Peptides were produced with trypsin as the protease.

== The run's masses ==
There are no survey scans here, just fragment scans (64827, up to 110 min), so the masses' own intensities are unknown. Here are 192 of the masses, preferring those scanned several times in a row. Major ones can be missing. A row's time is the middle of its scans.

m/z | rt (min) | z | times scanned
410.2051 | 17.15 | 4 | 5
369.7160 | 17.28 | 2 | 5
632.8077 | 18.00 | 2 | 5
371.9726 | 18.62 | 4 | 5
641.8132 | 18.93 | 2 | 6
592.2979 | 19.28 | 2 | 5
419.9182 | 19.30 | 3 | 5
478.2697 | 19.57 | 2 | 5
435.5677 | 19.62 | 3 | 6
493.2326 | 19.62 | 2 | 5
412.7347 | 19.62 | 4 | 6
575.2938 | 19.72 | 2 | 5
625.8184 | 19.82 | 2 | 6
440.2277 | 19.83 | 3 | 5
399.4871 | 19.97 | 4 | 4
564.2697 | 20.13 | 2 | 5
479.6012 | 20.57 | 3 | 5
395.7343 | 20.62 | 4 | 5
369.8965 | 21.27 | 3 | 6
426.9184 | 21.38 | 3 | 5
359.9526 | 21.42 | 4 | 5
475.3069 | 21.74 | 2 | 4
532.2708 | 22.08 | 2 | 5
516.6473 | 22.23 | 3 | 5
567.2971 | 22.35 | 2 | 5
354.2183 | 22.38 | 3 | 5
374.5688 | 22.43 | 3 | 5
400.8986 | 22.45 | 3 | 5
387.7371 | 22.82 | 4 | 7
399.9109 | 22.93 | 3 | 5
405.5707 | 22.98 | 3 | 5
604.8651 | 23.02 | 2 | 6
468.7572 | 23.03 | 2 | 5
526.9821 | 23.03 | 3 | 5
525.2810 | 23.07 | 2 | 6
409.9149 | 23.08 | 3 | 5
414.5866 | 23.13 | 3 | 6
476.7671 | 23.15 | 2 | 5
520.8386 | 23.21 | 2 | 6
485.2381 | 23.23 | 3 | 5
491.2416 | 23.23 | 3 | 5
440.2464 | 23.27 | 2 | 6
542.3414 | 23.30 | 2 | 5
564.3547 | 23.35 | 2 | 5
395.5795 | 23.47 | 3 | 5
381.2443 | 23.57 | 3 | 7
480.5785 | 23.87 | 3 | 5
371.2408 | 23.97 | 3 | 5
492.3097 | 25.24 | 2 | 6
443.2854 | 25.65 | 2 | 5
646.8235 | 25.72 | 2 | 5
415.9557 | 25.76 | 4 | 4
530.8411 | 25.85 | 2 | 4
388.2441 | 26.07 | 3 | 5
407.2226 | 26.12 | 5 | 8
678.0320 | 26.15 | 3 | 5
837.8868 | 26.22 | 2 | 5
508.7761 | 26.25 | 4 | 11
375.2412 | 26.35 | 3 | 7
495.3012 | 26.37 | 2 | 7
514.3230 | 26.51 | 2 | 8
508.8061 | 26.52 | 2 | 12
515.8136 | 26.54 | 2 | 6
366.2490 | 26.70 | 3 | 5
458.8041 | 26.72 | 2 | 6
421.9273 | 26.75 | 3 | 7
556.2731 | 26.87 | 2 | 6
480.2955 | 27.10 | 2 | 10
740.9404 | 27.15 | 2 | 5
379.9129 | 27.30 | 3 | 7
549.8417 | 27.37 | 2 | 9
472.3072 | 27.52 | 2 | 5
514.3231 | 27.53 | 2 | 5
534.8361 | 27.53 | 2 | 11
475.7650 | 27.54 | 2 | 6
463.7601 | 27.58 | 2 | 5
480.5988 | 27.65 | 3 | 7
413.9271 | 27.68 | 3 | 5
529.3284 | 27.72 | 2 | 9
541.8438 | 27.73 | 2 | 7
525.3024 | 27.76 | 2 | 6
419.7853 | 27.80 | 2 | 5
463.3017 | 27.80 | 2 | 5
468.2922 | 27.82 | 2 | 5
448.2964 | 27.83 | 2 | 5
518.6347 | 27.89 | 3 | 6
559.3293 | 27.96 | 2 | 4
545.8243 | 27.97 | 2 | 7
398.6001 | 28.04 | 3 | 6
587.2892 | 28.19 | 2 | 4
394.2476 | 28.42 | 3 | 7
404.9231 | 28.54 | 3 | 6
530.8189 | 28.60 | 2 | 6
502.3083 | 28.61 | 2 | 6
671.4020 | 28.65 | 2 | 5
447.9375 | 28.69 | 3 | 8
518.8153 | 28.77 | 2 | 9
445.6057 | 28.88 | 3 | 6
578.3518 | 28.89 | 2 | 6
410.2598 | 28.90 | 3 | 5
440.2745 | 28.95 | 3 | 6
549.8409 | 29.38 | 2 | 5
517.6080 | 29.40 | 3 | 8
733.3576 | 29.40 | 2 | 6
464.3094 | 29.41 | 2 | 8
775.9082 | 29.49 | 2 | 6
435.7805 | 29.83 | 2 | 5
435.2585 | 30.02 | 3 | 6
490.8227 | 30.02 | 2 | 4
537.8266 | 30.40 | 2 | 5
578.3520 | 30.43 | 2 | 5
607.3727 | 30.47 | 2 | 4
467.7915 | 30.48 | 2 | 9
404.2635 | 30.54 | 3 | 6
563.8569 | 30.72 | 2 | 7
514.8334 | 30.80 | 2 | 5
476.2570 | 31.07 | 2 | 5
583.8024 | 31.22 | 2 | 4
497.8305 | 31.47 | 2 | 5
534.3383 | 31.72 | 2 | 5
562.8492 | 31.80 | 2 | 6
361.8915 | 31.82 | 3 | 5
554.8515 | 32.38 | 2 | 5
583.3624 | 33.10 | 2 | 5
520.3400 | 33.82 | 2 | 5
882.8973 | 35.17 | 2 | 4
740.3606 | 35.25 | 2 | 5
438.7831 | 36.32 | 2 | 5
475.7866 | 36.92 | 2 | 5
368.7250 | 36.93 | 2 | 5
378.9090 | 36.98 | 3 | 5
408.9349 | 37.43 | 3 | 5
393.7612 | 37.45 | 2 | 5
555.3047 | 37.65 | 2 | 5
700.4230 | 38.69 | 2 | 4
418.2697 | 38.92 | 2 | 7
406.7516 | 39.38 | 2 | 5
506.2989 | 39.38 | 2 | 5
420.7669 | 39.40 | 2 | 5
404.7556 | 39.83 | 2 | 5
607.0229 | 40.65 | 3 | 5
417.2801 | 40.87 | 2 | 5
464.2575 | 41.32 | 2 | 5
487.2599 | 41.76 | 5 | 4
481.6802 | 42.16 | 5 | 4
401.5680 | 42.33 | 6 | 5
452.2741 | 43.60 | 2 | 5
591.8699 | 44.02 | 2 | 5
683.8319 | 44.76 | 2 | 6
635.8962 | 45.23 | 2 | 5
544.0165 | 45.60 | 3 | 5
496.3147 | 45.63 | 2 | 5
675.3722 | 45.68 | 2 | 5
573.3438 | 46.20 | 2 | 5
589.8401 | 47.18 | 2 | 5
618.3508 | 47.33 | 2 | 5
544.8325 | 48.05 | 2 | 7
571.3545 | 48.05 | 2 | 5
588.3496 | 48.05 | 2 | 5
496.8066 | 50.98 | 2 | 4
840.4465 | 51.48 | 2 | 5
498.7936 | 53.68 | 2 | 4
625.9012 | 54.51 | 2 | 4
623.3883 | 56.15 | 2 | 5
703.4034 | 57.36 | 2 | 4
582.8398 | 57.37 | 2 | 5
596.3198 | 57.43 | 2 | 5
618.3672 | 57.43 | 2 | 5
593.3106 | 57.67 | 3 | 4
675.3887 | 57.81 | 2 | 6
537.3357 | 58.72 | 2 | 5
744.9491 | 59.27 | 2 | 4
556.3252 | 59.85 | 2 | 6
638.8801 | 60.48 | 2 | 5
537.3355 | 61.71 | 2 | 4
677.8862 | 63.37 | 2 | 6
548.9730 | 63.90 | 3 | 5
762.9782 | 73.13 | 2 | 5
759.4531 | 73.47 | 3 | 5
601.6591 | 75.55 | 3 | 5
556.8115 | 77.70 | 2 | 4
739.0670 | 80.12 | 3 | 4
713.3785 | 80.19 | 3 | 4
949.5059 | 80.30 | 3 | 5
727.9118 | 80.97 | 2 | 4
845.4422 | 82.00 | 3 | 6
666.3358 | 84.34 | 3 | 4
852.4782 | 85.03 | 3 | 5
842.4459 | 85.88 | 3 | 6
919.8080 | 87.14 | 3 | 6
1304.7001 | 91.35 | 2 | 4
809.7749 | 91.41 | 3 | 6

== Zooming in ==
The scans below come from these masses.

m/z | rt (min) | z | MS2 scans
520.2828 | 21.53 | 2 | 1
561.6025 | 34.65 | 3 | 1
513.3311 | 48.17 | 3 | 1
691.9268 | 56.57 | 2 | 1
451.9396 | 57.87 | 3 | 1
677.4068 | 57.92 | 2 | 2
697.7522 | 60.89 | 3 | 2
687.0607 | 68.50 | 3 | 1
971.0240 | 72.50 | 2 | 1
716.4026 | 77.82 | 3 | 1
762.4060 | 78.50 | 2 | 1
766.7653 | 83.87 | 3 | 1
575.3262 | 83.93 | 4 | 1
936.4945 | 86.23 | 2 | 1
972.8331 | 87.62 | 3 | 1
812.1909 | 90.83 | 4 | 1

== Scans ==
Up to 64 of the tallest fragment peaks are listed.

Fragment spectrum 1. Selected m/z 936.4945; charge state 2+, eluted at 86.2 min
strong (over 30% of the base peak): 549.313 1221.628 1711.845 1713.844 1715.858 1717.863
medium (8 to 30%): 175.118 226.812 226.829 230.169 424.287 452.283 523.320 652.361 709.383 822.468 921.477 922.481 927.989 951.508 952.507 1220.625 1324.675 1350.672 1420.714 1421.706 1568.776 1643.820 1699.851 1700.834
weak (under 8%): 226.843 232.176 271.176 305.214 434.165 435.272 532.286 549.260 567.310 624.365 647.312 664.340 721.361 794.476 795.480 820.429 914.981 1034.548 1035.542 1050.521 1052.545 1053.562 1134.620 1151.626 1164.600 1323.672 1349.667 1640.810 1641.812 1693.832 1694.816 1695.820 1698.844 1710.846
Sequence: [TMTpro]-FAEGLETVGDNFLR (0.99)
What each peak is:
| m/z | ion |
|---|---|
| 549.31 | y4 |
| 452.28 | b1 |
| 1220.63 | y11 |
| 922.48 | y8 13C |
| 523.32 | b2 |
| 652.36 | b3 |
| 424.29 | a1 |
| 921.48 | y8 |
| 1420.71 | y13 |
| 175.12 | y1 |
| 952.51 | b6 13C |
| 822.47 | b5 |
| 709.38 | b4 |
| 951.51 | b6 |
| 305.21 | cleaved tag |
| 1050.52 | y9 |
| 721.36 | y6 |
| 1323.67 | b10 |
| 532.29 | y4-NH3 |
| 820.43 | y7 |
| 1349.67 | y12 |
| 271.18 | y2-NH3 |
| 435.27 | y3 |
| 1151.63 | b8 |
| 624.37 | a3 |
| 664.34 | y5 |
| 647.31 | y5-NH3 |
| 1034.55 | b7-H2O |
| 794.48 | a5 |
| 434.17 | internal-GDNF |

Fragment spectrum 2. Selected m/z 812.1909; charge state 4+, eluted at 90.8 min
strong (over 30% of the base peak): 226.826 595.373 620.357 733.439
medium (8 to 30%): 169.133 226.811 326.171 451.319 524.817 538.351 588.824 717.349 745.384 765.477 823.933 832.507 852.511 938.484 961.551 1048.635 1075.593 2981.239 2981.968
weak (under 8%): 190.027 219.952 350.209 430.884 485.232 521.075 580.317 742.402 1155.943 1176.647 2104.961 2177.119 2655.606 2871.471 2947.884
Sequence: [TMTpro]-DTVLVENTPIDYLDFASPVSGLGSK[TMTpro] (0.99)
What each peak is:
| m/z | ion |
|---|---|
| 595.37 | y3 |
| 733.44 | b4 |
| 620.36 | b3 |
| 832.51 | b5 |
| 852.51 | y6 |
| 961.55 | b6 |
| 538.35 | y2 |
| 451.32 | y1 |
| 765.48 | y5 |
| 1048.64 | y8 |
| 326.17 | internal-PID |
| 717.35 | internal-PIDYLD |
| 1075.59 | b7 |
| 524.82 | y8(2+) |
| 1176.65 | b8 |

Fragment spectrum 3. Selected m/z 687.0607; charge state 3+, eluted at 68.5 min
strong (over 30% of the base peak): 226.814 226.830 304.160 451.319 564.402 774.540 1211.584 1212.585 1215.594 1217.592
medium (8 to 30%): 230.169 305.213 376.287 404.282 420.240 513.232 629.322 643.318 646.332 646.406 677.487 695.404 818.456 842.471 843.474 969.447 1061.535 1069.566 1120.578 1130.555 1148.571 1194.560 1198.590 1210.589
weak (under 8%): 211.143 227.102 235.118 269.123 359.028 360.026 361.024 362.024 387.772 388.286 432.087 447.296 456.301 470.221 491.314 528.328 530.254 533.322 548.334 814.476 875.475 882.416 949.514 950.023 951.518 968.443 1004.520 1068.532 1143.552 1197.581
Sequence: [TMTpro]-DLLGDGEGSHPLLK[TMTpro] (0.99)
What each peak is:
| m/z | ion |
|---|---|
| 774.54 | y4 |
| 451.32 | y1 |
| 564.40 | y2 |
| 1148.57 | b9 |
| 818.46 | b5 |
| 646.41 | b3 |
| 305.21 | cleaved tag |
| 677.49 | y3 |
| 643.32 | b10(2+) |
| 1130.56 | b9-H2O |
| 1061.54 | b8 |
| 420.24 | b1 |
| 1120.58 | a9 |
| 1004.52 | b7 |
| 387.77 | y4(2+) |
| 533.32 | b2 |
| 875.48 | b6 |
| 456.30 | y5(2+) |
| 528.33 | y7(2+) |
Looks chimeric with: [TMTpro]-VSGFFPEER (2+), giving y2 304.16, b2 491.31, y4 530.25, b3 548.33, b4 695.40, b5 842.47, y8 968.44

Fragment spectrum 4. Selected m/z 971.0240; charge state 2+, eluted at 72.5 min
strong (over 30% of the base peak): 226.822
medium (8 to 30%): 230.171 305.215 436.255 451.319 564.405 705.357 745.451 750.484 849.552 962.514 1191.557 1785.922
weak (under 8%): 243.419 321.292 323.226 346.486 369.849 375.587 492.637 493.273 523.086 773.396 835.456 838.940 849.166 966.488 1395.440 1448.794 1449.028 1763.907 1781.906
Sequence: [TMTpro]-MGPDNGSEVWLK[TMTpro] (0.99)
What each peak is:
| m/z | ion |
|---|---|
| 451.32 | y1 |
| 436.26 | b1 |
| 750.48 | y3 |
| 705.36 | b4 |
| 305.22 | cleaved tag |
| 1191.56 | b9 |
| 849.55 | y4 |
| 962.51 | precursor-NH3(2+) |
| 564.41 | y2 |
| 493.27 | b2 |

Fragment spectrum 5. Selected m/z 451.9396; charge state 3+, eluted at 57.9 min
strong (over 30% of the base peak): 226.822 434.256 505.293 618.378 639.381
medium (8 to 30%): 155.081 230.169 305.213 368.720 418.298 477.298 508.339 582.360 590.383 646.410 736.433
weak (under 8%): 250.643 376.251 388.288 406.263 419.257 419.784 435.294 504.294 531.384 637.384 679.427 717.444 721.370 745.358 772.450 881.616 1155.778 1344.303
Sequence: [TMTpro]-EAIPGMK[TMTpro] (0.98)
What each peak is:
| m/z | ion |
|---|---|
| 505.29 | b2 |
| 639.38 | y3 |
| 434.26 | b1 |
| 618.38 | b3 |
| 368.72 | y4(2+) |
| 582.36 | y2 |
| 736.43 | y4 |
| 590.38 | a3 |
| 155.08 | internal-PG |
| 477.30 | a2 |
| 305.21 | cleaved tag |
| 772.45 | b5 |
| 406.26 | a1 |

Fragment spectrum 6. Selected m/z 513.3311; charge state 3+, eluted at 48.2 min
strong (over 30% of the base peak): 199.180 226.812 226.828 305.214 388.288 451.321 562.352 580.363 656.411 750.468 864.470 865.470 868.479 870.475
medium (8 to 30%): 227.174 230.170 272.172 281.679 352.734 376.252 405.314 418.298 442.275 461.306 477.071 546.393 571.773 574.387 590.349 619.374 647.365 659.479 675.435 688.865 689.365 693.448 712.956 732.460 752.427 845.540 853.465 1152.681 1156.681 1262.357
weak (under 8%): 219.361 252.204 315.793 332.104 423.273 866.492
Sequence: ILK[TMTpro]EGIEK[TMTpro] (0.99)
What each peak is:
| m/z | ion |
|---|---|
| 580.36 | y2 |
| 451.32 | y1 |
| 305.21 | cleaved tag |
| 199.18 | a2 |
| 562.35 | y2-H2O |
| 656.41 | y6(2+) |
| 750.47 | y4 |
| 845.54 | b5 |
| 732.46 | y4-H2O |
| 693.45 | y3 |
| 227.17 | b2 |
| 281.68 | y2-H2O(2+) |
| 546.39 | internal-LK[TMTpro] |
| 659.48 | b3 |
| 619.37 | internal-K[TMTpro]EG |
| 675.44 | y3-H2O |
| 712.96 | y7(2+) |
| 423.27 | b5(2+) |

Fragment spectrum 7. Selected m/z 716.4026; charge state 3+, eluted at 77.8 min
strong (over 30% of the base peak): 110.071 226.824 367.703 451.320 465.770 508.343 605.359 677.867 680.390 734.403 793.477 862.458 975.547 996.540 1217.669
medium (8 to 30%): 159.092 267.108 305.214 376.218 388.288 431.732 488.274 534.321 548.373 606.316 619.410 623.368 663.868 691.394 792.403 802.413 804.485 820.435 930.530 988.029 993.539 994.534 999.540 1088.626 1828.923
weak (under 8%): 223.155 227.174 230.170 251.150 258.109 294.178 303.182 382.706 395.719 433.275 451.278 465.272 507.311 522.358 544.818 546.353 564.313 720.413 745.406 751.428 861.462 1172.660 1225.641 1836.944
Sequence: [TMTpro]-GATAEQLLEHLGNGK[TMTpro] picked at isotope +1 (0.90)
What each peak is:
| m/z | ion |
|---|---|
| 862.46 | b6 |
| 1217.67 | b9 |
| 677.87 | b10(2+) |
| 508.34 | y2 |
| 465.77 | y6(2+) 13C |
| 110.07 | immonium H |
| 451.32 | y1 |
| 734.40 | b5 |
| 605.36 | b4 |
| 975.55 | b7 |
| 1088.63 | b8 |
| 534.32 | b3 |
| 305.21 | cleaved tag |
| 433.28 | b2 |
| 303.18 | y3-NH3(2+) |
| 465.27 | y6(2+) |

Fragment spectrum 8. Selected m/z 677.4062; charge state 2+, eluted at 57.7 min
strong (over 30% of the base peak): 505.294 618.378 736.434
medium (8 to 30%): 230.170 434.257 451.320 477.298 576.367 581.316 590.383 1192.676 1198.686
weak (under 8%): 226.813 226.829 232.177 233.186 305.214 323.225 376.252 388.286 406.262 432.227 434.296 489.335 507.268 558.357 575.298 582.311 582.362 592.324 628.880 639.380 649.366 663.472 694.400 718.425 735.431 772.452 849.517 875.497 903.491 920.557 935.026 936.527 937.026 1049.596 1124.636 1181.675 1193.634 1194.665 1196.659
The same neutral mass as scan 5, in a different charge state and at about the same time. Shared peaks include scan 5's b1, b2, b3, b5, y2, y3 and y4.
Sequence: [TMTpro]-EAIPGMK[TMTpro] (0.99)
What each peak is:
| m/z | ion |
|---|---|
| 736.43 | y4 |
| 618.38 | b3 |
| 505.29 | b2 |
| 434.26 | b1 |
| 451.32 | y1 |
| 590.38 | a3 |
| 477.30 | a2 |
| 920.56 | y6 |
| 849.52 | y5 |
| 305.21 | cleaved tag |
| 639.38 | y3 |
| 406.26 | a1 |
| 903.49 | b6 |
| 582.36 | y2 |
| 772.45 | b5 |
| 718.43 | y4-H2O |
| 875.50 | a6 |
| 434.30 | y1-NH3 |

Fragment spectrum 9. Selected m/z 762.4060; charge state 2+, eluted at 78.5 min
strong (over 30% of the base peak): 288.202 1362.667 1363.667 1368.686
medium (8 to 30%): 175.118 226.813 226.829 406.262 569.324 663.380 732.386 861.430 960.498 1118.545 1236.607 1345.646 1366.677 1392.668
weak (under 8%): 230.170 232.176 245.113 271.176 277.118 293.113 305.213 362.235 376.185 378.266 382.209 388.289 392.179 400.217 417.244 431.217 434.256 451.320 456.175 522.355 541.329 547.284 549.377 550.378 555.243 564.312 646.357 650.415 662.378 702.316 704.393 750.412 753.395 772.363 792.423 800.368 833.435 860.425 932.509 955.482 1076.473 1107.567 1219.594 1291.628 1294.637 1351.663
Sequence: [TMTpro]-TYYEVFEIR (0.99)
What each peak is:
| m/z | ion |
|---|---|
| 288.20 | y2 |
| 861.43 | b4 |
| 960.50 | b5 |
| 663.38 | y5 |
| 175.12 | y1 |
| 1118.55 | y8 |
| 1236.61 | b7 |
| 732.39 | b3 |
| 406.26 | b1 |
| 569.32 | b2 |
| 1107.57 | b6 |
| 955.48 | y7 |
| 271.18 | y2-NH3 |
| 305.21 | cleaved tag |
| 564.31 | y4 |
| 456.18 | internal-YYE |
| 833.44 | a4 |
| 792.42 | y6 |
| 704.39 | a3 |
| 547.28 | y4-NH3 |
| 753.40 | precursor-H2O(2+) |
| 417.24 | y3 |
| 392.18 | internal-YEV |
| 378.27 | a1 |
| 376.19 | internal-EVF |
| 555.24 | internal-YYEV |
| 400.22 | y3-NH3 |
| 646.36 | y5-NH3 |
| 541.33 | a2 |

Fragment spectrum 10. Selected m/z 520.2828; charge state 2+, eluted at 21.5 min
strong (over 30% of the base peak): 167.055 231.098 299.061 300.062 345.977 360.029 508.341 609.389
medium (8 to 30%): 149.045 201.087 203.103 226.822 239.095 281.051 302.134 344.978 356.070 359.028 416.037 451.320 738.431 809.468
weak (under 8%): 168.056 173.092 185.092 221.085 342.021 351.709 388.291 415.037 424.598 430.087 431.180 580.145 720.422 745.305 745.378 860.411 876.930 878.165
Sequence: TEAETGK[TMTpro] (0.99)
What each peak is:
| m/z | ion |
|---|---|
| 508.34 | y2 |
| 609.39 | y3 |
| 231.10 | b2 |
| 203.10 | a2 |
| 302.13 | b3 |
| 451.32 | y1 |
| 809.47 | y5 |
| 738.43 | y4 |
| 720.42 | y4-H2O |
| 431.18 | b4 |

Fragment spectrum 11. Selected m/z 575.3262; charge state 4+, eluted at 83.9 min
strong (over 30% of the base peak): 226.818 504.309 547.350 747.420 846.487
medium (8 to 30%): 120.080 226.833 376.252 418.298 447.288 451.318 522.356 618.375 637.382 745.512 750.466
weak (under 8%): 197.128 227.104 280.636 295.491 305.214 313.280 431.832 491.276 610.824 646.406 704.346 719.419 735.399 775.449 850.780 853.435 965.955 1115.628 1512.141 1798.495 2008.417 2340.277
Sequence: [TMTpro]-IEAEVFSSANPVLDAK[TMTpro] (0.99)
What each peak is:
| m/z | ion |
|---|---|
| 747.42 | b4 |
| 846.49 | b5 |
| 750.47 | y4 |
| 451.32 | y1 |
| 637.38 | y3 |
| 120.08 | immonium F |
| 522.36 | y2 |
| 618.38 | b3 |
| 418.30 | b1 |
| 305.21 | cleaved tag |
| 197.13 | internal-PV |

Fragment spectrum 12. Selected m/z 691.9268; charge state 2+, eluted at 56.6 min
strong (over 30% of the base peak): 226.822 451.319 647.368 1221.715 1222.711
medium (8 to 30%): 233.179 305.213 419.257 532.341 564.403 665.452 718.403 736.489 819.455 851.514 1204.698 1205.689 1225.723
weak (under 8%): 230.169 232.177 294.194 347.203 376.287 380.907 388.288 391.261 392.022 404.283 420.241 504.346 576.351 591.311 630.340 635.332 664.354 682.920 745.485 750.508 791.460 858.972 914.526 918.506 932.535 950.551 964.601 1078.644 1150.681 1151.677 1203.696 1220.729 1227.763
Sequence: [TMTpro]-NIDATLK[TMTpro] (0.50) or [TMTpro]-NIDATIK[TMTpro] (0.50)
What each peak is (top candidate):
| m/z | ion |
|---|---|
| 647.37 | b3 |
| 451.32 | y1 |
| 736.49 | y4 |
| 718.40 | b4 |
| 419.26 | b1 |
| 819.46 | b5 |
| 564.40 | y2 |
| 665.45 | y3 |
| 532.34 | b2 |
| 305.21 | cleaved tag |
| 851.51 | y5 |
| 932.54 | b6 |
| 504.35 | a2 |
| 964.60 | y6 |
| 914.53 | b6-H2O |
| 682.92 | precursor-H2O(2+) |
| 391.26 | a1 |
| 791.46 | a5 |
| 630.34 | b3-NH3 |

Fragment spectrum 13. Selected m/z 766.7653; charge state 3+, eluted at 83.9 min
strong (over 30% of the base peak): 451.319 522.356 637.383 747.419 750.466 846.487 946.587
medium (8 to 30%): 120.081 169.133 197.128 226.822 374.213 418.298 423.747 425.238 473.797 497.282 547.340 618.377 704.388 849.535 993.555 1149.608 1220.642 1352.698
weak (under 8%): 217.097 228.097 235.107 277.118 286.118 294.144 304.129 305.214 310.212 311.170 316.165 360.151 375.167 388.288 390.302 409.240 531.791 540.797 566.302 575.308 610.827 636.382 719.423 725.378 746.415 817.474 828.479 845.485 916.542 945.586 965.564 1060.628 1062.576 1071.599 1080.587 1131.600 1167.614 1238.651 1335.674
Same neutral mass as scan 11, in a different charge state and at about the same time. Recurring here: scan 11's b1, b3, b4, b5, y1, y2, y3 and y4.
Sequence: [TMTpro]-IEAEVFSSANPVLDAK[TMTpro] (0.99)
What each peak is:
| m/z | ion |
|---|---|
| 846.49 | b5 |
| 747.42 | b4 |
| 750.47 | y4 |
| 637.38 | y3 |
| 522.36 | y2 |
| 946.59 | y6 |
| 451.32 | y1 |
| 120.08 | immonium F |
| 993.56 | b6 |
| 169.13 | internal-PV-CO |
| 618.38 | b3 |
| 473.80 | y6(2+) |
| 849.54 | y5 |
| 547.34 | b2 |
| 197.13 | internal-PV |
| 418.30 | b1 |
| 1352.70 | b10 |
| 1220.64 | b9-H2O |
| 425.24 | internal-PVLD |
| 1149.61 | b8-H2O |
| 1080.59 | b7 |
| 1060.63 | y7 |
| 1062.58 | b7-H2O |
| 305.21 | cleaved tag |
| 1238.65 | b9 |
| 1167.61 | b8 |
| 310.21 | internal-PVL |
| 719.42 | a4 |
| 311.17 | internal-NPV |
| 828.48 | b5-H2O |
| 360.15 | internal-SSAN |
| 1335.67 | b10-NH3 |
| 217.10 | internal-FS-H2O |
| 965.56 | a6 |
| 235.11 | internal-FS |
| 390.30 | a1 |

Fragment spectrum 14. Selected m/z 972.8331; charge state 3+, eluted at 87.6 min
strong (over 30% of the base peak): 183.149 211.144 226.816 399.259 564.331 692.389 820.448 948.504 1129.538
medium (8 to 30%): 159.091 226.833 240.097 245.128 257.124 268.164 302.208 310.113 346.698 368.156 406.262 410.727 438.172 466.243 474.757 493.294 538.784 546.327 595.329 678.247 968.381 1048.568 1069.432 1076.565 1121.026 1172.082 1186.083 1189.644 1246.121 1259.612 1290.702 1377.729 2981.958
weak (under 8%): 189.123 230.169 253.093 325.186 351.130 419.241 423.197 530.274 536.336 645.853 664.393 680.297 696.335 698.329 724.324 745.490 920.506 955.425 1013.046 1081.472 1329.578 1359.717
Sequence: [TMTpro]-TSAQQQQLTSWQEQGHDIFPLGI (0.99)
What each peak is:
| m/z | ion |
|---|---|
| 399.26 | y4 |
| 692.39 | b4 |
| 1129.54 | b17(2+) |
| 183.15 | internal-PL-CO |
| 820.45 | b5 |
| 564.33 | b3 |
| 211.14 | internal-PL |
| 948.50 | b6 |
| 546.33 | y5 |
| 1076.57 | b7 |
| 1186.08 | b18(2+) |
| 493.29 | b2 |
| 257.12 | internal-QQ |
| 268.16 | internal-PLG |
| 1121.03 | b17-NH3(2+) |
| 1189.64 | b8 |
| 302.21 | y3 |
| 406.26 | b1 |
| 1259.61 | b19(2+) |
| 1290.70 | b9 |
| 310.11 | internal-GHD |
| 245.13 | internal-FP |
| 438.17 | internal-QGHD |
| 159.09 | immonium W |
| 1377.73 | b10 |
| 1048.57 | a7 |
| 189.12 | y2 |
| 536.34 | a3 |
| 253.09 | internal-HD |
| 423.20 | internal-GHDI |
| 1359.72 | b10-H2O |
| 920.51 | a6 |
| 664.39 | a4 |

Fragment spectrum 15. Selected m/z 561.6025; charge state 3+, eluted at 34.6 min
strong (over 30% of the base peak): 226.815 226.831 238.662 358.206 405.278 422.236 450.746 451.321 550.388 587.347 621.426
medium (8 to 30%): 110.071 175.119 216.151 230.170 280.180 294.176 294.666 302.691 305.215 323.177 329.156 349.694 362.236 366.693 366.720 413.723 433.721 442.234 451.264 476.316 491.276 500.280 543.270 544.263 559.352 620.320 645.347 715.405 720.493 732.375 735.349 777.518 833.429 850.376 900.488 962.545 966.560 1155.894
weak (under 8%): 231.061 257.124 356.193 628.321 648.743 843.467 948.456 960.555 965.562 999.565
Sequence: [TMTpro]-GEEDDTSGHYLR (0.99)
What each peak is:
| m/z | ion |
|---|---|
| 645.35 | y5 |
| 491.28 | b2 |
| 451.26 | y3 |
| 732.38 | y6 |
| 175.12 | y1 |
| 850.38 | b5 |
| 620.32 | b3 |
| 305.22 | cleaved tag |
| 110.07 | immonium H |
| 735.35 | b4 |
| 294.67 | y4(2+) |
| 833.43 | y7 |
| 366.69 | y6(2+) |
| 323.18 | y5(2+) |
| 362.24 | b1 |
| 948.46 | y8 |
| 628.32 | y5-NH3 |

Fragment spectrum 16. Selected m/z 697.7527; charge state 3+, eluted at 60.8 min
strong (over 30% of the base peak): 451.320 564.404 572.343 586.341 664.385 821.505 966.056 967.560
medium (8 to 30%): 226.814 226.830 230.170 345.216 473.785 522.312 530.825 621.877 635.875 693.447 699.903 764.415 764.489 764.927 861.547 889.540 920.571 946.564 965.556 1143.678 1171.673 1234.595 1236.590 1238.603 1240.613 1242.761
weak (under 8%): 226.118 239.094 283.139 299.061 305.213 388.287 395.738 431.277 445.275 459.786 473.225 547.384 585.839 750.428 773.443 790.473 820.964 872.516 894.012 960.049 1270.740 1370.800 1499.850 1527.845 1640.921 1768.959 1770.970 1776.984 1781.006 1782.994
Sequence: [TMTpro]-RIDTVGPQVGAELK[TMTpro] (0.99)
What each peak is:
| m/z | ion |
|---|---|
| 586.34 | b8(2+) |
| 821.51 | y5 |
| 451.32 | y1 |
| 664.39 | b10(2+) |
| 564.40 | y2 |
| 635.88 | b9(2+) |
| 345.22 | b3(2+) |
| 693.45 | y3 |
| 699.90 | b11(2+) |
| 946.56 | b6 |
| 920.57 | y6 |
| 473.79 | b6(2+) |
| 1171.67 | b8 |
| 522.31 | b7(2+) |
| 1143.68 | a8 |
| 889.54 | b5 |
| 861.55 | a5 |
| 764.49 | y4 |
| 872.52 | b5-NH3 |
| 790.47 | b4 |
| 305.21 | cleaved tag |
| 1527.85 | b12 |
| 445.28 | b5(2+) |
| 226.12 | internal-PQ |
| 395.74 | b4(2+) |
| 750.43 | y12-H2O(2+) |
| 1270.74 | b9 |
| 820.96 | b13(2+) |
| 1640.92 | b13 |
| 773.44 | b4-NH3 |
| 283.14 | internal-GPQ |
| 1499.85 | a12 |

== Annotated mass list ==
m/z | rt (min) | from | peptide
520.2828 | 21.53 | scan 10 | TEAETGK[TMTpro]
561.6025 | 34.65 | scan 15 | [TMTpro]-GEEDDTSGHYLR
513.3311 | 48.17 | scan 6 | ILK[TMTpro]EGIEK[TMTpro]
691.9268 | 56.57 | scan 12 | [TMTpro]-NIDATLK[TMTpro] (I or L uncertain)
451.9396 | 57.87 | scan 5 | [TMTpro]-EAIPGMK[TMTpro]
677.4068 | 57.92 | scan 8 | [TMTpro]-EAIPGMK[TMTpro]
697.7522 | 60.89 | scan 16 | [TMTpro]-RIDTVGPQVGAELK[TMTpro]
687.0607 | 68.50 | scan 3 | [TMTpro]-DLLGDGEGSHPLLK[TMTpro]
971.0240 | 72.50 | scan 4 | [TMTpro]-MGPDNGSEVWLK[TMTpro]
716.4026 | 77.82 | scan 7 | [TMTpro]-GATAEQLLEHLGNGK[TMTpro] picked at isotope +1
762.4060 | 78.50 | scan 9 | [TMTpro]-TYYEVFEIR
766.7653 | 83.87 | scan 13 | [TMTpro]-IEAEVFSSANPVLDAK[TMTpro]
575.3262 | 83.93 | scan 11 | [TMTpro]-IEAEVFSSANPVLDAK[TMTpro]
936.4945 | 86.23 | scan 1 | [TMTpro]-FAEGLETVGDNFLR
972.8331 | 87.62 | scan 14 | [TMTpro]-TSAQQQQLTSWQEQGHDIFPLGI
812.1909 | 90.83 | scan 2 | [TMTpro]-DTVLVENTPIDYLDFASPVSGLGSK[TMTpro]